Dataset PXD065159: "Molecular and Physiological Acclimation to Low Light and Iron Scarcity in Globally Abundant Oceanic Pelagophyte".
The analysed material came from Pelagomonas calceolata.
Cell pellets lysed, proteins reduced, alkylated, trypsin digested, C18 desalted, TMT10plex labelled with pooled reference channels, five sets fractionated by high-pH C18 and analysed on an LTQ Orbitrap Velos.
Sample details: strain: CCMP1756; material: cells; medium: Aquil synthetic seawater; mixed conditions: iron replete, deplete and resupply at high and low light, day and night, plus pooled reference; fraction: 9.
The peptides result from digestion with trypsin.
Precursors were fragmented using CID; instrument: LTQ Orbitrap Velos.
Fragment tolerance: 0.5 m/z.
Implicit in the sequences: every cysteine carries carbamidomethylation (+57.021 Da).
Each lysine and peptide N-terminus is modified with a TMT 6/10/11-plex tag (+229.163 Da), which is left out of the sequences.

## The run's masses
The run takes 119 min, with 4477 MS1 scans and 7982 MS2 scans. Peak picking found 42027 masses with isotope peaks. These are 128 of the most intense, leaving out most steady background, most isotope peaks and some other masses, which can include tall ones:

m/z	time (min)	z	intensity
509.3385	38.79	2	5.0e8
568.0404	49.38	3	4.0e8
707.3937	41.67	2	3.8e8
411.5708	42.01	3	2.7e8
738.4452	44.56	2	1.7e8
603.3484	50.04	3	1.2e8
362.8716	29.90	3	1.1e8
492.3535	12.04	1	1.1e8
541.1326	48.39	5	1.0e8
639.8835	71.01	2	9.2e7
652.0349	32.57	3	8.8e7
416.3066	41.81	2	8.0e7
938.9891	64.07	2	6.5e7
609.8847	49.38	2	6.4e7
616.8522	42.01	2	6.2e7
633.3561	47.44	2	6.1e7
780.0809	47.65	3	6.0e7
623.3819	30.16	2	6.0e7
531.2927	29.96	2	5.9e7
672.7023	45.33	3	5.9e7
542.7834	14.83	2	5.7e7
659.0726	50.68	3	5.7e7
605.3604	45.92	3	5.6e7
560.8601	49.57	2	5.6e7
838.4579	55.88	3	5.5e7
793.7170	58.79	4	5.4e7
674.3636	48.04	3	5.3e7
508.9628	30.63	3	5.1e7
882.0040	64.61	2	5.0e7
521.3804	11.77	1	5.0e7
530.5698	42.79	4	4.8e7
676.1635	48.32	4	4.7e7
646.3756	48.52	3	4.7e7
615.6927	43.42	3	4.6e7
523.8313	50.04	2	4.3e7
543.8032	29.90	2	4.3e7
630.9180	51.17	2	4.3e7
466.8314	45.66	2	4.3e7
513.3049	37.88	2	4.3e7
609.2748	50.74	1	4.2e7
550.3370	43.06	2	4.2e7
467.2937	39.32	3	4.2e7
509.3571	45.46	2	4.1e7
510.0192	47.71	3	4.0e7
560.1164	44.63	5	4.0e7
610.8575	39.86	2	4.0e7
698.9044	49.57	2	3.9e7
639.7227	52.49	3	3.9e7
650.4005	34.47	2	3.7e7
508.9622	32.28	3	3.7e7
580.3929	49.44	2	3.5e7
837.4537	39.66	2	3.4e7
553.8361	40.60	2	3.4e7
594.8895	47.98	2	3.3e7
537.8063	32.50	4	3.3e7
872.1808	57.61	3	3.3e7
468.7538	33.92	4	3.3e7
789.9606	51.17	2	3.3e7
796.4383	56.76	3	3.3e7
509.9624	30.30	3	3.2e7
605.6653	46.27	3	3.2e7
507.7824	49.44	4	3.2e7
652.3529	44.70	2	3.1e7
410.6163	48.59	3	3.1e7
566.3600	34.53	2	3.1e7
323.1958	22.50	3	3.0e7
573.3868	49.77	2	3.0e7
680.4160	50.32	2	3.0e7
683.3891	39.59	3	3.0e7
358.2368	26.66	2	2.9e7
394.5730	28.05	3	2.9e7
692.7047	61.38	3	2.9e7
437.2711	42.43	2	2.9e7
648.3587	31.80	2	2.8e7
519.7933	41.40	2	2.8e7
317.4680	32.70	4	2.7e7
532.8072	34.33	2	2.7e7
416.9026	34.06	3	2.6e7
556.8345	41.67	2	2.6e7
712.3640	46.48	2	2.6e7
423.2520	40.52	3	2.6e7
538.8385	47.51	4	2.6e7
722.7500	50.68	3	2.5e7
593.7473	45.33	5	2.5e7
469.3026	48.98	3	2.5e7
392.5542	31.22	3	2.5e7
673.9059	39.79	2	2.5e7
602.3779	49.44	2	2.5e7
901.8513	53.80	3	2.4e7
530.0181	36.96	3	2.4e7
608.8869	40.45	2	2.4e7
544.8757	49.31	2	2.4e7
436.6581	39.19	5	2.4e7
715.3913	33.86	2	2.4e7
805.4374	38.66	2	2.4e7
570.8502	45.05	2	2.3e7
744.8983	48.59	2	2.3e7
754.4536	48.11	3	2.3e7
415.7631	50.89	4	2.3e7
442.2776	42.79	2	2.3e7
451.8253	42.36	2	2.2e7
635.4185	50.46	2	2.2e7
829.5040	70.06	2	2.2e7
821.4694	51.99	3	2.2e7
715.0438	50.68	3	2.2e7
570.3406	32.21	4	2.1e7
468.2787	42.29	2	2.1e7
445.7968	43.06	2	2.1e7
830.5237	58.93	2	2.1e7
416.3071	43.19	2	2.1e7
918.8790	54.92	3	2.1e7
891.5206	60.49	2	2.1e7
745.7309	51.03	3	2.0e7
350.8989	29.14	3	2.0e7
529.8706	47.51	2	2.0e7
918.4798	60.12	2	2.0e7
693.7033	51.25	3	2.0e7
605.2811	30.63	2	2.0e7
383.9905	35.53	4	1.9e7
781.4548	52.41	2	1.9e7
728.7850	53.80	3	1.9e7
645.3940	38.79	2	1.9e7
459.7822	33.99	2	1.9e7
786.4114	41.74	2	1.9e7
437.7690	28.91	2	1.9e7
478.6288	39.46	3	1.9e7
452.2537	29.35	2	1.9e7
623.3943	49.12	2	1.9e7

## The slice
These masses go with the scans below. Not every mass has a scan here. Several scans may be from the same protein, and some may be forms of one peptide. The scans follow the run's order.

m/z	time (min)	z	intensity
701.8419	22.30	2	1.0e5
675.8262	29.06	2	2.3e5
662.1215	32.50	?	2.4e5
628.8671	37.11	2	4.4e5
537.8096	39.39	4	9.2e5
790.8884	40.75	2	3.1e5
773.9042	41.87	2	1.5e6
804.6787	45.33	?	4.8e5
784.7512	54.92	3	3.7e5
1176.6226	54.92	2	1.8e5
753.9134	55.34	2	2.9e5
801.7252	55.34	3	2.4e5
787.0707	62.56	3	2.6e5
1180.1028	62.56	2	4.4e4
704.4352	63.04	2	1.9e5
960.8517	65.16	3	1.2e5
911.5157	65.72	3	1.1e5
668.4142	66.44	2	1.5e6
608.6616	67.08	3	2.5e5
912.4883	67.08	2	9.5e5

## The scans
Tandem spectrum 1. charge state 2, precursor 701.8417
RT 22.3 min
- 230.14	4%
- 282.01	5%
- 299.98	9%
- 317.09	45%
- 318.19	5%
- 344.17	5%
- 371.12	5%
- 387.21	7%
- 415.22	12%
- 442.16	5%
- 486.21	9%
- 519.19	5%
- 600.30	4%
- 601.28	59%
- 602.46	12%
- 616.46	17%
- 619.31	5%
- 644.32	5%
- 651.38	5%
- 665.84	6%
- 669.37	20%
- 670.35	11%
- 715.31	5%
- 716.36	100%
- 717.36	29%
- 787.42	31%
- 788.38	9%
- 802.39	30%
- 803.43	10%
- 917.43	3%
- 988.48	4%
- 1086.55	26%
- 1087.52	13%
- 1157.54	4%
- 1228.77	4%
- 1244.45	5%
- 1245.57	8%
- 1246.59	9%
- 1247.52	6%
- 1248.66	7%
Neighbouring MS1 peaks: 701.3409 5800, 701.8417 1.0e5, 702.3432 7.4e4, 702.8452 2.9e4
Fragment ions: 317.09 -> y3, 519.19 -> y5, 616.46 -> y6, 802.39 -> y8, 917.43 -> y9, 988.48 -> y10, 415.22 -> b3, 486.21 -> b4, 601.28 -> b5, 716.36 -> b6, 787.42 -> b7, 1086.55 -> b10, 1157.54 -> b11, 1228.77 -> b12, 669.37 -> y7-H2O, 387.21 -> a3, 602.46 -> b5 M+1, 717.36 -> b6 M+1, 788.38 -> b7 M+1, 803.43 -> y8 M+1, 1087.52 -> b10 M+1
Candidate sequences:
  GGAADDAPSDAAR 99%
Source protein: Aldehyde dehydrogenase (PECAL_5P26910, A0A8J2SVC8)

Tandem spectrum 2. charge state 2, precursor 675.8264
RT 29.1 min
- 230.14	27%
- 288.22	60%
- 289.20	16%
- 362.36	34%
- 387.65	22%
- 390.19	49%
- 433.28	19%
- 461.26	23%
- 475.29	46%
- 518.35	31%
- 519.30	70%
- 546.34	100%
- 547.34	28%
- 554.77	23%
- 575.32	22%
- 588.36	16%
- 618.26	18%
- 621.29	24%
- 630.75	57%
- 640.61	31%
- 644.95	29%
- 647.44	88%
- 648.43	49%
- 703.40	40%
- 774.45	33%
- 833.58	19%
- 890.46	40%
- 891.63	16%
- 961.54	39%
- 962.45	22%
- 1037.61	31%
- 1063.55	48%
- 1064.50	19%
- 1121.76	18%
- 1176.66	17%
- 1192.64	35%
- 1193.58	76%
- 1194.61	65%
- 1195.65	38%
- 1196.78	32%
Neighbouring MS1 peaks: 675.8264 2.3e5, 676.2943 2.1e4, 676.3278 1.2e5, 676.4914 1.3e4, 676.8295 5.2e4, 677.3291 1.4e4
Fragment ions: 288.22 -> y2, 833.58 -> y7, 890.46 -> y8, 961.54 -> y9, 390.19 -> b1, 461.26 -> b2, 518.35 -> b3, 575.32 -> b4, 703.40 -> b5, 774.45 -> b6, 1063.55 -> b8, 1176.66 -> b9, 362.36 -> a1, 433.28 -> a2, 891.63 -> y8 M+1, 962.45 -> y9 M+1, 1064.50 -> b8 M+1
Candidate sequences:
  CAGGQACELR 99%
Source protein: NADP-dependent oxidoreductase domain-containing protein (PECAL_6P05410, A0A8J2WSC5)

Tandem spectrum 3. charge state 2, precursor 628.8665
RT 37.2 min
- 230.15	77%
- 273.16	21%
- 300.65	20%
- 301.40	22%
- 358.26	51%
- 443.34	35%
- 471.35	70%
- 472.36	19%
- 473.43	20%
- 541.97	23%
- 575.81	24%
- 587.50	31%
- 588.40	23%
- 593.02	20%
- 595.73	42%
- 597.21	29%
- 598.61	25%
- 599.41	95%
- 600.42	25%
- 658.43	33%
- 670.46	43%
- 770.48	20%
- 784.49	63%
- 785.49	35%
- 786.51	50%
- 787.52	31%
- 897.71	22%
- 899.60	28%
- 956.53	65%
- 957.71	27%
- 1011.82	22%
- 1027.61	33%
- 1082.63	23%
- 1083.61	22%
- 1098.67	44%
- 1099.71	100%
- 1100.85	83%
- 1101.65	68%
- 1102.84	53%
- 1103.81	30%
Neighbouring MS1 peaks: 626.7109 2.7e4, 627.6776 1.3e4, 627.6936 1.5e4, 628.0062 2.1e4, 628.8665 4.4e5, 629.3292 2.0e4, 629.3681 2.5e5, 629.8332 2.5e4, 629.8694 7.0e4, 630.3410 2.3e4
Fragment ions: 473.43 -> y4, 587.50 -> y5, 658.43 -> y6, 786.51 -> y7, 899.60 -> y8, 956.53 -> y9, 301.40 -> b1, 358.26 -> b2, 471.35 -> b3, 599.41 -> b4, 670.46 -> b5, 784.49 -> b6, 897.71 -> b7, 1082.63 -> b9, 273.16 -> a1, 443.34 -> a3, 472.36 -> b3 M+1, 600.42 -> b4 M+1, 785.49 -> b6 M+1, 787.52 -> y7 M+1, 957.71 -> y9 M+1
Candidate sequences:
  AGIQANLNAR 99%
Source protein: DNA replication licensing factor MCM6 (PCAL00307_LOCUS8226, A0A7S3ZT11)

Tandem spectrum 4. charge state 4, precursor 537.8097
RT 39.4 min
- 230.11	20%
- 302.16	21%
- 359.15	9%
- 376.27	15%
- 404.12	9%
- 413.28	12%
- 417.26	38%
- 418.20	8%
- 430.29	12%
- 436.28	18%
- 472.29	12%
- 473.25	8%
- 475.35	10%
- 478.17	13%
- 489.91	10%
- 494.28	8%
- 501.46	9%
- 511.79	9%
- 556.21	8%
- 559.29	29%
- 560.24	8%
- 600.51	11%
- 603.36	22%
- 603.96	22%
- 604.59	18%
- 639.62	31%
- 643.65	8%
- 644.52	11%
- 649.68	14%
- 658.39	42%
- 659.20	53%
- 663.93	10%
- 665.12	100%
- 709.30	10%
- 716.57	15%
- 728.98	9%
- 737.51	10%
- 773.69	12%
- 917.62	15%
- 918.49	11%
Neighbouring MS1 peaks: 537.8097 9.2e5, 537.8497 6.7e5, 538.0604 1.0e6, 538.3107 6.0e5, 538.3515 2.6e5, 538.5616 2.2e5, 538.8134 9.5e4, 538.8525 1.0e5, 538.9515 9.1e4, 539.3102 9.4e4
Fragment ions: 603.36 -> y3, 302.16 -> y3++, 417.26 -> y5++, 603.96 -> y8++, 639.62 -> y9++, 430.29 -> b2, 559.29 -> b3, 436.28 -> b6++, 773.69 -> b12++, 659.20 -> b14+++, 658.39 -> b4 or b10++, 560.24 -> b3 M+1
Candidate sequences:
  TVEVGRAPFETEAKR 99%
Source protein: Tr-type G domain-containing protein (PECAL_1P07420, A0A8J2S3Z0)

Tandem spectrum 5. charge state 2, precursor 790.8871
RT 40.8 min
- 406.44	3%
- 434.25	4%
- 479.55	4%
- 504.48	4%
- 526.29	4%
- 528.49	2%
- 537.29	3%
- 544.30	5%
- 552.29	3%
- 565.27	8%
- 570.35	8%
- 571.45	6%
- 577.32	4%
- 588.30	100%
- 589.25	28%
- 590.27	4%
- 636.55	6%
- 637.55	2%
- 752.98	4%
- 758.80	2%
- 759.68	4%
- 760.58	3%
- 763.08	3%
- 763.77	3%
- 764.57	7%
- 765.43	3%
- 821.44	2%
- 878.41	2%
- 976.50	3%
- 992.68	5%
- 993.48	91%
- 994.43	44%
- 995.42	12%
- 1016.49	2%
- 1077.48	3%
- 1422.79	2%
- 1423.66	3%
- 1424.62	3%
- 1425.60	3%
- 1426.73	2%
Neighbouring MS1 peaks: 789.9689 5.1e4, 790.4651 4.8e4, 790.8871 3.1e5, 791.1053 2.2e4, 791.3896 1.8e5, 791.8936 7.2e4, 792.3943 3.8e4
Fragment ions: 588.30 -> y6, 1016.49 -> y11, 434.25 -> b2, 565.27 -> b3, 821.44 -> b6, 878.41 -> b7, 993.48 -> b8, 570.35 -> y6-H2O, 976.50 -> b8-NH3, 537.29 -> a3, 589.25 -> y6 M+1, 994.43 -> b8 M+1
Candidate sequences:
  GFMAQGGDPTGTGR 99%
Source protein: Peptidyl-prolyl cis-trans isomerase (PECAL_2P27390, A0A8J2SM33)

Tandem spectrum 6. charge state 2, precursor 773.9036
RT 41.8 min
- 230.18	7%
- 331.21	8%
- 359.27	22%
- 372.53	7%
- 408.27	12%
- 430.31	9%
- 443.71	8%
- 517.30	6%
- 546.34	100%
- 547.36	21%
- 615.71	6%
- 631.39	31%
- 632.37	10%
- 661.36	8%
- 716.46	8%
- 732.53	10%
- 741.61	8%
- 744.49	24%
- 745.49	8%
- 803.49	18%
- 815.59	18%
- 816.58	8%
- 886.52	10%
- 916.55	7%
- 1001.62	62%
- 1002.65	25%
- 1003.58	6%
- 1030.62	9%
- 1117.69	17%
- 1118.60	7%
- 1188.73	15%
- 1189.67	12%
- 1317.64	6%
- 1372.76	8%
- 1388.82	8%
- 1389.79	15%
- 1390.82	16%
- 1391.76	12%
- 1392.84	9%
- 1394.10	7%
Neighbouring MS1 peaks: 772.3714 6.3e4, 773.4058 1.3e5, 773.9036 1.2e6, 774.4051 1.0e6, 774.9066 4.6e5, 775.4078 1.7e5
Fragment ions: 546.34 -> y6, 661.36 -> y7, 732.53 -> y8, 803.49 -> y9, 916.55 -> y10, 1030.62 -> y11, 1117.69 -> y12, 1188.73 -> y13, 359.27 -> b1, 430.31 -> b2, 517.30 -> b3, 631.39 -> b4, 744.49 -> b5, 815.59 -> b6, 886.52 -> b7, 1001.62 -> b8, 1372.76 -> b13, 716.46 -> a5, 547.36 -> y6 M+1, 632.37 -> b4 M+1, 745.49 -> b5 M+1, 816.58 -> b6 M+1, 1002.65 -> b8 M+1, 1118.60 -> y12 M+1, 1189.67 -> y13 M+1
Candidate sequences:
  EASNLAADASAAAR 99%
Source protein: Uncharacterized protein (PCAL00307_LOCUS22609, A0A7S4A8I1)

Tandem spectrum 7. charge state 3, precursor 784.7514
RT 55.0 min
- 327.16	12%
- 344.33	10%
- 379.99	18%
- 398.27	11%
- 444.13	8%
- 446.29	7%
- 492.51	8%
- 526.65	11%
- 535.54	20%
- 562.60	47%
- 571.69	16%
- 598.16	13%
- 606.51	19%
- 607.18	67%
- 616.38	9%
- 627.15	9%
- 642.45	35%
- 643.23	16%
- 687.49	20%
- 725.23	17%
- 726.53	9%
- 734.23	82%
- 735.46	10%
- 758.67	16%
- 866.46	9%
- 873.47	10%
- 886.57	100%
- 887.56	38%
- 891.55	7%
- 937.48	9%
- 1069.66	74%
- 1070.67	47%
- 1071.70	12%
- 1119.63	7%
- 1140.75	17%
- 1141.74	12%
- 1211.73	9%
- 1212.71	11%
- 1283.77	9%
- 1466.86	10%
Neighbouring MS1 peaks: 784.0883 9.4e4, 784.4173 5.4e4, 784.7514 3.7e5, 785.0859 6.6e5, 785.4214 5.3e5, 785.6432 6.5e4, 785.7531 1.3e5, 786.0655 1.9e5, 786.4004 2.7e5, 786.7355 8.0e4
Fragment ions: 726.53 -> y6, 873.47 -> y7, 1069.66 -> y9, 535.54 -> y9++, 1140.75 -> y10, 1211.73 -> y11, 606.51 -> y11++, 1466.86 -> y14, 734.23 -> y14++, 616.38 -> b4, 687.49 -> b5, 344.33 -> b5++, 379.99 -> b6++, 886.57 -> b7, 444.13 -> b7++, 492.51 -> b8++, 571.69 -> b10++, 1212.71 -> b11, 607.18 -> b11++, 1283.77 -> b12, 562.60 -> b10-H2O++, 598.16 -> b11-H2O++ or y11-NH3++, 887.56 -> b7 M+1
Candidate sequences:
  EASVAAQPSAAAPVFTYSLSR 99%
Source protein: PDZ domain-containing protein (PCAL00307_LOCUS3633, A0A6S8RT44)

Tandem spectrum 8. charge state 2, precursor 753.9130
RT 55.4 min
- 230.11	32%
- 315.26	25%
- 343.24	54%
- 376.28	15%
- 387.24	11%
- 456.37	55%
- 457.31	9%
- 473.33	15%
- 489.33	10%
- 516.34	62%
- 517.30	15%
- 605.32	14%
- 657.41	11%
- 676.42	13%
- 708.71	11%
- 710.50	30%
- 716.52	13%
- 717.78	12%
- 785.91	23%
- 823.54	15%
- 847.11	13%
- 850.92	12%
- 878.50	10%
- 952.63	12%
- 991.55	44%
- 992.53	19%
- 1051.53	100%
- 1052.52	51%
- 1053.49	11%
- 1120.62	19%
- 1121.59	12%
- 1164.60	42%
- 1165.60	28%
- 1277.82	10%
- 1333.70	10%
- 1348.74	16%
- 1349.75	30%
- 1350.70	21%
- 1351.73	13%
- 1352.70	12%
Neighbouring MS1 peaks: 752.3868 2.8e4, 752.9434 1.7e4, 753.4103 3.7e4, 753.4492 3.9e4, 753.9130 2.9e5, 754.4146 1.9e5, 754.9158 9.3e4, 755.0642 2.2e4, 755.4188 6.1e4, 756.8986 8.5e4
Fragment ions: 387.24 -> y3, 516.34 -> y4, 1051.53 -> y8, 1164.60 -> y9, 343.24 -> b1, 456.37 -> b2, 716.52 -> b4, 991.55 -> b6, 1120.62 -> b7, 315.26 -> a1, 457.31 -> b2 M+1, 517.30 -> y4 M+1, 992.53 -> b6 M+1, 1052.52 -> y8 M+1, 1121.59 -> b7 M+1, 1165.60 -> y9 M+1
Candidate sequences:
  ILPYCDEIVR 99%
Source protein: Importin N-terminal domain-containing protein (PCAL00307_LOCUS4520, A0A7S3ZP83)

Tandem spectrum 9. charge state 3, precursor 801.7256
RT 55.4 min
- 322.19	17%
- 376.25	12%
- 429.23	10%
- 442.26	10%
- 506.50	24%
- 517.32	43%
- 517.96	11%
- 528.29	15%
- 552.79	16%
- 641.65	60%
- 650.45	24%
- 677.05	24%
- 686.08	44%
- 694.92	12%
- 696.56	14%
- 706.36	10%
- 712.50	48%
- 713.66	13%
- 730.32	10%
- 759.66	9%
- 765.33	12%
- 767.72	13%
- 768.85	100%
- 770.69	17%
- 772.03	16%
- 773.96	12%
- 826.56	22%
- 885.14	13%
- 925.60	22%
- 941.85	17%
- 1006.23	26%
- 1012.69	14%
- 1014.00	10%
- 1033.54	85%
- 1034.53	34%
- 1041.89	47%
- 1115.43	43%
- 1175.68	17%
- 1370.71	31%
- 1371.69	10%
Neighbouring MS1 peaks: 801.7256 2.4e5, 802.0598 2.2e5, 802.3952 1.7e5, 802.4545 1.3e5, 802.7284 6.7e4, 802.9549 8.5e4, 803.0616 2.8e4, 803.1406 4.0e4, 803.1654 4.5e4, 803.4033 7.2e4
Fragment ions: 322.19 -> y2, 706.36 -> y6, 1033.54 -> y9, 517.32 -> y9++, 552.79 -> y10++, 696.56 -> y13++, 528.29 -> b3, 712.50 -> b5, 826.56 -> b6, 442.26 -> b7++, 1012.69 -> b8, 650.45 -> b11++, 1370.71 -> b12, 686.08 -> b12++, 885.14 -> b16++, 1006.23 -> b18++, 1041.89 -> b19++, 1115.43 -> b20++, 376.25 -> y3-NH3, 677.05 -> b12-H2O++, 641.65 -> b11-H2O++ or b4, 713.66 -> b5 M+1, 1034.53 -> y9 M+1, 1371.69 -> b12 M+1
Candidate sequences:
  VAQLANGEGDDAPDDAELAFR 99%
Source protein: J domain-containing protein (PCAL00307_LOCUS18767, A0A7S4A4G4)

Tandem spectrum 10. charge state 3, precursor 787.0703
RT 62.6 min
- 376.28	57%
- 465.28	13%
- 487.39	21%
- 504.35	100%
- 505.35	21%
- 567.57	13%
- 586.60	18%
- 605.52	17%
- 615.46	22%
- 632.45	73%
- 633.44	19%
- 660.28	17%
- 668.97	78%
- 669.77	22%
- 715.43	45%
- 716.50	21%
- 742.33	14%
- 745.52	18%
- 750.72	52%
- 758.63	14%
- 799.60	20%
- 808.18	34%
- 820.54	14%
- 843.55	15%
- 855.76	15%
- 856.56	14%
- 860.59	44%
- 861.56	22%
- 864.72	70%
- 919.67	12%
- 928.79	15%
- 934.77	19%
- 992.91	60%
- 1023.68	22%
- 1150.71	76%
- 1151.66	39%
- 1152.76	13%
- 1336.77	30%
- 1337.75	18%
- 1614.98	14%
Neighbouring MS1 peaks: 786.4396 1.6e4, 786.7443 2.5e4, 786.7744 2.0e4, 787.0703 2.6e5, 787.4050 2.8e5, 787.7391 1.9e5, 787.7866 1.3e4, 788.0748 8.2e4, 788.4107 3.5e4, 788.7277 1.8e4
Fragment ions: 376.28 -> y1, 504.35 -> y2, 632.45 -> y3, 745.52 -> y4, 860.59 -> y5, 1023.68 -> y6, 605.52 -> y7++, 820.54 -> b5, 934.77 -> b6, 1150.71 -> b8, 1336.77 -> b9, 668.97 -> b9++, 750.72 -> b10++, 1614.98 -> b11, 808.18 -> b11++, 864.72 -> b12++, 928.79 -> b13++, 992.91 -> b14++, 487.39 -> y2-NH3, 615.46 -> y3-NH3, 843.55 -> y5-NH3, 855.76 -> b12-H2O++, 919.67 -> b13-H2O++, 505.35 -> y2 M+1, 633.44 -> y3 M+1, 861.56 -> y5 M+1, 1151.66 -> b8 M+1, 1337.75 -> b9 M+1
Candidate sequences:
  TLDNFNSEWYDLQQK 99%
Source protein: Uncharacterized protein (PCAL00307_LOCUS4590, A0A7S3ZNS2)

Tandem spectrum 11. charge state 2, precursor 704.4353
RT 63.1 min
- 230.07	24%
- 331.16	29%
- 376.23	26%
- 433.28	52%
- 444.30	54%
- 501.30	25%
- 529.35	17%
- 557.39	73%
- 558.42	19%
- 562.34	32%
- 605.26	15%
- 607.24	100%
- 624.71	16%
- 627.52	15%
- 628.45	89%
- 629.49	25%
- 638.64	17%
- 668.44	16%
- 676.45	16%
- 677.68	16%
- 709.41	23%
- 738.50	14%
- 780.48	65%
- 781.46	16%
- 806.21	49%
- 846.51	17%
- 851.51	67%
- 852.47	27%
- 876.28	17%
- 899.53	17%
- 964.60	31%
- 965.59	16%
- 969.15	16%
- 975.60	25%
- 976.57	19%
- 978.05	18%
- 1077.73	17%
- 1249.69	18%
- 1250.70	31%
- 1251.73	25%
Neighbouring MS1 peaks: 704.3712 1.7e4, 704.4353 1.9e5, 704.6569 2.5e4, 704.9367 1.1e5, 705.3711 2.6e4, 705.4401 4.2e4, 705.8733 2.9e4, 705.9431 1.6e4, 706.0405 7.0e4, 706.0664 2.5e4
Fragment ions: 376.23 -> y1, 433.28 -> y2, 562.34 -> y3, 709.41 -> y4, 780.48 -> y5, 851.51 -> y6, 964.60 -> y7, 1077.73 -> y8, 331.16 -> b1, 444.30 -> b2, 557.39 -> b3, 628.45 -> b4, 846.51 -> b6, 975.60 -> b7, 529.35 -> a3, 558.42 -> b3 M+1, 629.49 -> b4 M+1, 781.46 -> y5 M+1, 852.47 -> y6 M+1, 965.59 -> y7 M+1, 976.57 -> b7 M+1
Candidate sequences:
  TLLAAFEGK 99%
Source protein: Non-specific serine/threonine protein kinase (PCAL00307_LOCUS6611, A0A7S3ZR10)

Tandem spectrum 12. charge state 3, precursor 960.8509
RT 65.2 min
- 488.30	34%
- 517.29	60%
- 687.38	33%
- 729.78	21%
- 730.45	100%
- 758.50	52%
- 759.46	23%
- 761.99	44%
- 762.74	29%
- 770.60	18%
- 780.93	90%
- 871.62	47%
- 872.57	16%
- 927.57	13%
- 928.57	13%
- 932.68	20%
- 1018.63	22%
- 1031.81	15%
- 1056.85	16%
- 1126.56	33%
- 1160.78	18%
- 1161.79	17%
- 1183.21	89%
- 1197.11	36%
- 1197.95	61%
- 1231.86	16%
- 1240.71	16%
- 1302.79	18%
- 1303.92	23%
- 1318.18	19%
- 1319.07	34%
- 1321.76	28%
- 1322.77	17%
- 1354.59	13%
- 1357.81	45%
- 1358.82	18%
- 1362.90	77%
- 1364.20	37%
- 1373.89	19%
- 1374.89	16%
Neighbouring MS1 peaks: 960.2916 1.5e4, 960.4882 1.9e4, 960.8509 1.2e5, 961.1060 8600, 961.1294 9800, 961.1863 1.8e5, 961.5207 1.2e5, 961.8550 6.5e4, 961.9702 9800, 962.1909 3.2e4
Fragment ions: 488.30 -> y4, 1031.81 -> y7, 1160.78 -> y8, 1302.79 -> y10, 1373.89 -> y11, 1126.56 -> y20++, 517.29 -> b3, 687.38 -> b5, 758.50 -> b6, 871.62 -> b7, 1018.63 -> b8, 1321.76 -> b11, 1197.11 -> b20++, 1318.18 -> b22++, 780.93 -> y13++ or b14-H2O++, 1231.86 -> y9 or y22-NH3++, 759.46 -> b6 M+1, 872.57 -> b7 M+1, 1322.77 -> b11 M+1, 1374.89 -> y11 M+1
Candidate sequences:
  TADLGALFTSDSVAAAEAKDLEAR 99%
Source protein: Non-specific serine/threonine protein kinase (PCAL00307_LOCUS6611, A0A7S3ZR10)

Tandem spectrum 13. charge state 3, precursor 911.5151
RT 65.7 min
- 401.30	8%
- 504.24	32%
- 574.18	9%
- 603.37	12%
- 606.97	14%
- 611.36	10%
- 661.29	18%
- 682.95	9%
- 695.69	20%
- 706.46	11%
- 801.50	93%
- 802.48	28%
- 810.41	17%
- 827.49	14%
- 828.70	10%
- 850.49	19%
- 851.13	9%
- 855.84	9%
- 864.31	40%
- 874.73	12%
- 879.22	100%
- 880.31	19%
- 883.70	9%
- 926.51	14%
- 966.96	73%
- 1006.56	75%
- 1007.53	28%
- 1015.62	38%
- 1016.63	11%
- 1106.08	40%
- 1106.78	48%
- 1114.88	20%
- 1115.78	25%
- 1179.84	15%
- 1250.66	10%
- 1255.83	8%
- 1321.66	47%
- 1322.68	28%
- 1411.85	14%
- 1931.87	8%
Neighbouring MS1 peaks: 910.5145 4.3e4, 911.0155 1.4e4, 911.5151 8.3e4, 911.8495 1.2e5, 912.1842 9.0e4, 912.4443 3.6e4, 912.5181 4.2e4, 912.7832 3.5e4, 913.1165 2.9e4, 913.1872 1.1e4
Fragment ions: 504.24 -> y3, 603.37 -> y4, 801.50 -> y6, 401.30 -> y6++, 1015.62 -> y8, 1411.85 -> y12, 706.46 -> y12++, 864.31 -> y15++, 810.41 -> b6, 1006.56 -> b8, 1250.66 -> b10, 1321.66 -> b11, 661.29 -> b11++, 966.96 -> b17++, 850.49 -> b15-H2O++, 1106.08 -> b20-H2O++, 802.48 -> y6 M+1, 1007.53 -> b8 M+1, 1016.63 -> y8 M+1, 1322.68 -> b11 M+1
Candidate sequences:
  AEPPADPVPFAPLSVDVPTVGAK 90%
Source protein: CAF17 C-terminal domain-containing protein (PCAL00307_LOCUS2122, A0A7S3ZL42)

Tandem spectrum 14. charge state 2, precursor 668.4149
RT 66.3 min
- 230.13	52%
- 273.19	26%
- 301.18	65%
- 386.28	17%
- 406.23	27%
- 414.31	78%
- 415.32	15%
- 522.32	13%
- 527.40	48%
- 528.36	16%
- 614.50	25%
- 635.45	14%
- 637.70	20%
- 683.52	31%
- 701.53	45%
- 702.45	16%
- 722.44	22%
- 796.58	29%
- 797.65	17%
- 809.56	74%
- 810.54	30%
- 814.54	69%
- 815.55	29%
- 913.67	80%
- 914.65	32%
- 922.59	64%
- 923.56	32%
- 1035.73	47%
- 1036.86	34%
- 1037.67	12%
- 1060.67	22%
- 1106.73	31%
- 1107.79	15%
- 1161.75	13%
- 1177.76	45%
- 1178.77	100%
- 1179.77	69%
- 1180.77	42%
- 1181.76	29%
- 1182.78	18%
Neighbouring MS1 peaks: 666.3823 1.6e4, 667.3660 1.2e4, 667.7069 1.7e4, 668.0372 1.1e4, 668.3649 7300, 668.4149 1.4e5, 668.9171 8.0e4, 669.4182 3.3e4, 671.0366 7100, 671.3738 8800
Fragment ions: 522.32 -> y4, 635.45 -> y5, 722.44 -> y6, 809.56 -> y7, 922.59 -> y8, 1035.73 -> y9, 301.18 -> b1, 414.31 -> b2, 527.40 -> b3, 614.50 -> b4, 701.53 -> b5, 814.54 -> b6, 913.67 -> b7, 1060.67 -> b8, 1161.75 -> b9, 406.23 -> y3-NH3, 683.52 -> b5-H2O, 796.58 -> b6-H2O, 273.19 -> a1, 386.28 -> a2, 415.32 -> b2 M+1, 528.36 -> b3 M+1, 702.45 -> b5 M+1, 797.65 -> b6-H2O M+1, 810.54 -> y7 M+1, 815.55 -> b6 M+1, 914.65 -> b7 M+1, 923.56 -> y8 M+1, 1036.86 -> y9 M+1
Candidate sequences:
  ALLSSLVFTR 99%
Source protein: Importin N-terminal domain-containing protein (PCAL00307_LOCUS4520, A0A7S3ZP83)

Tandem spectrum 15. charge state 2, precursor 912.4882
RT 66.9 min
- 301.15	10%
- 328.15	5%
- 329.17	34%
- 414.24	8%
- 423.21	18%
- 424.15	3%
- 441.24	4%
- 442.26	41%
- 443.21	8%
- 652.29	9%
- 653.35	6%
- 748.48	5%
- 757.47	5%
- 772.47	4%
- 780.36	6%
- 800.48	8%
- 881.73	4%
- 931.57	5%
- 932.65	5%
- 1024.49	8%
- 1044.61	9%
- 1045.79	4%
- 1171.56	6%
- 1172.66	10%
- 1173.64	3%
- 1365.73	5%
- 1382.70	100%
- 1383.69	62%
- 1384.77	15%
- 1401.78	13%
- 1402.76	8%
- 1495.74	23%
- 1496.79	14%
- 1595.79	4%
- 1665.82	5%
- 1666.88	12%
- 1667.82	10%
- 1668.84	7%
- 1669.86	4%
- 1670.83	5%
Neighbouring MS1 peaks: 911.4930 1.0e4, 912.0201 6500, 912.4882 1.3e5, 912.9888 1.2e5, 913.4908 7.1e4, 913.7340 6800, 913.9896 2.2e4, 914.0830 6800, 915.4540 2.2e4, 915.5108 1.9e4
Fragment ions: 423.21 -> y3, 652.29 -> y6, 780.36 -> y7, 1024.49 -> y9, 1171.56 -> y10, 1382.70 -> y12, 1495.74 -> y13, 748.48 -> y13++, 329.17 -> b1, 442.26 -> b2, 800.48 -> b5, 931.57 -> b6, 1044.61 -> b7, 1172.66 -> b8, 1401.78 -> b11, 1365.73 -> y12-NH3, 301.15 -> a1, 414.24 -> a2, 772.47 -> a5, 424.15 -> y3 M+1, 443.21 -> b2 M+1, 1045.79 -> b7 M+1, 1173.64 -> b8 M+1, 1383.69 -> y12 M+1, 1402.76 -> b11 M+1, 1496.79 -> y13 M+1
Candidate sequences:
  VIPNFMLQGGDFTR 99%
Source protein: Peptidyl-prolyl cis-trans isomerase (PCAL00307_LOCUS9652, A0A7S4E7D2)

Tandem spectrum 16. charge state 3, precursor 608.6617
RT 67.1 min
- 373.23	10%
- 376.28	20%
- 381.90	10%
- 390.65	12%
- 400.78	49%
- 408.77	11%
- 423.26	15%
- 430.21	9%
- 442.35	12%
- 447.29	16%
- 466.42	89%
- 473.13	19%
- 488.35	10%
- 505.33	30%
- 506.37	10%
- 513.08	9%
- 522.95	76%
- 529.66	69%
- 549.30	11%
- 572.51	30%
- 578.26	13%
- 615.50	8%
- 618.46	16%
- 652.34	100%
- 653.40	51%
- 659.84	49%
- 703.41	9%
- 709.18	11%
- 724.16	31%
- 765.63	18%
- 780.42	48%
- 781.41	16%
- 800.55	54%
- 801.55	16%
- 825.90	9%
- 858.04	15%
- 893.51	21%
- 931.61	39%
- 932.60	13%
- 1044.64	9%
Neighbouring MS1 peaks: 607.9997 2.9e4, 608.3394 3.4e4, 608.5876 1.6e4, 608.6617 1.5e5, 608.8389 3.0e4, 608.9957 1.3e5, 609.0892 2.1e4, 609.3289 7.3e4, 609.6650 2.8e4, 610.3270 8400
Same neutral mass as scan 15, in a different charge state and at about the same time. The peaks in common include scan 15's b2, b5, b6, b7, y3, y6 and y7.
Fragment ions: 423.26 -> y3, 652.34 -> y6, 780.42 -> y7, 390.65 -> y7++, 893.51 -> y8, 447.29 -> y8++, 513.08 -> y9++, 442.35 -> b2, 800.55 -> b5, 931.61 -> b6, 466.42 -> b6++, 1044.64 -> b7, 522.95 -> b7++, 615.50 -> b9++, 381.90 -> y7-H2O++, 781.41 -> y7 M+1, 801.55 -> b5 M+1, 932.60 -> b6 M+1
Candidate sequences:
  VIPNFMLQGGDFTR 99%
Source protein: Peptidyl-prolyl cis-trans isomerase (PCAL00307_LOCUS9652, A0A7S4E7D2)

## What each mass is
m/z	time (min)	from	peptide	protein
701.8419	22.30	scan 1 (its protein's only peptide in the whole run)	GGAADDAPSDAAR	Aldehyde dehydrogenase (A0A8J2SVC8) (rests on one peptide)
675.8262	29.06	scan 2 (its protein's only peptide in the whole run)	CAGGQACELR	NADP-dependent oxidoreductase domain-containing protein (A0A8J2WSC5) (rests on one peptide)
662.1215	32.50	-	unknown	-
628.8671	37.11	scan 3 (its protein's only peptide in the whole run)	AGIQANLNAR	DNA replication licensing factor MCM6 (A0A7S3ZT11) (rests on one peptide)
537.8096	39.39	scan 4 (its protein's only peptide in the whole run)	TVEVGRAPFETEAKR	Tr-type G domain-containing protein (A0A8J2S3Z0) (rests on one peptide)
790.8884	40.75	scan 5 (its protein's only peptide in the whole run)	GFMAQGGDPTGTGR	Peptidyl-prolyl cis-trans isomerase (A0A8J2SM33) (rests on one peptide)
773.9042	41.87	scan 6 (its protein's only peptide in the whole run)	EASNLAADASAAAR	Uncharacterized protein (A0A7S4A8I1) (rests on one peptide)
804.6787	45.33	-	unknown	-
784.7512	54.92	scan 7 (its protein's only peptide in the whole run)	EASVAAQPSAAAPVFTYSLSR	PDZ domain-containing protein (A0A6S8RT44) (rests on one peptide)
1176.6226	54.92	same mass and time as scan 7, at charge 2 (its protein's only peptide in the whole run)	EASVAAQPSAAAPVFTYSLSR	PDZ domain-containing protein (A0A6S8RT44) (rests on one peptide)
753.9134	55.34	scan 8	ILPYCDEIVR	Importin N-terminal domain-containing protein (A0A7S3ZP83)
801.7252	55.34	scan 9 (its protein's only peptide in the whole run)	VAQLANGEGDDAPDDAELAFR	J domain-containing protein (A0A7S4A4G4) (rests on one peptide)
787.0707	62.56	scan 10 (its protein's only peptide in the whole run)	TLDNFNSEWYDLQQK	Uncharacterized protein (A0A7S3ZNS2) (rests on one peptide)
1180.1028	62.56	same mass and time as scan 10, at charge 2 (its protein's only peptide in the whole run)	TLDNFNSEWYDLQQK	Uncharacterized protein (A0A7S3ZNS2) (rests on one peptide)
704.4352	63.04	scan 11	TLLAAFEGK	Non-specific serine/threonine protein kinase (A0A7S3ZR10)
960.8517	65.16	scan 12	TADLGALFTSDSVAAAEAKDLEAR	Non-specific serine/threonine protein kinase (A0A7S3ZR10)
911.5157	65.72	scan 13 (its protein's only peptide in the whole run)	AEPPADPVPFAPLSVDVPTVGAK	CAF17 C-terminal domain-containing protein (A0A7S3ZL42) (rests on one peptide)
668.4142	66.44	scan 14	ALLSSLVFTR	Importin N-terminal domain-containing protein (A0A7S3ZP83)
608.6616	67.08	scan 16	VIPNFMLQGGDFTR	Peptidyl-prolyl cis-trans isomerase (A0A7S4E7D2)
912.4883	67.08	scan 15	VIPNFMLQGGDFTR	Peptidyl-prolyl cis-trans isomerase (A0A7S4E7D2)

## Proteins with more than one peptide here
- Scans 8 and 14: 2 peptides of Importin N-terminal domain-containing protein (PCAL00307_LOCUS4520, A0A7S3ZP83). These scans cover residues 214-223 and 691-700 of its 875 residues.
- Scans 11 and 12: 2 peptides of Non-specific serine/threonine protein kinase (PCAL00307_LOCUS6611, A0A7S3ZR10). These scans cover residues 969-977 and 2823-2846 of its 3036 residues.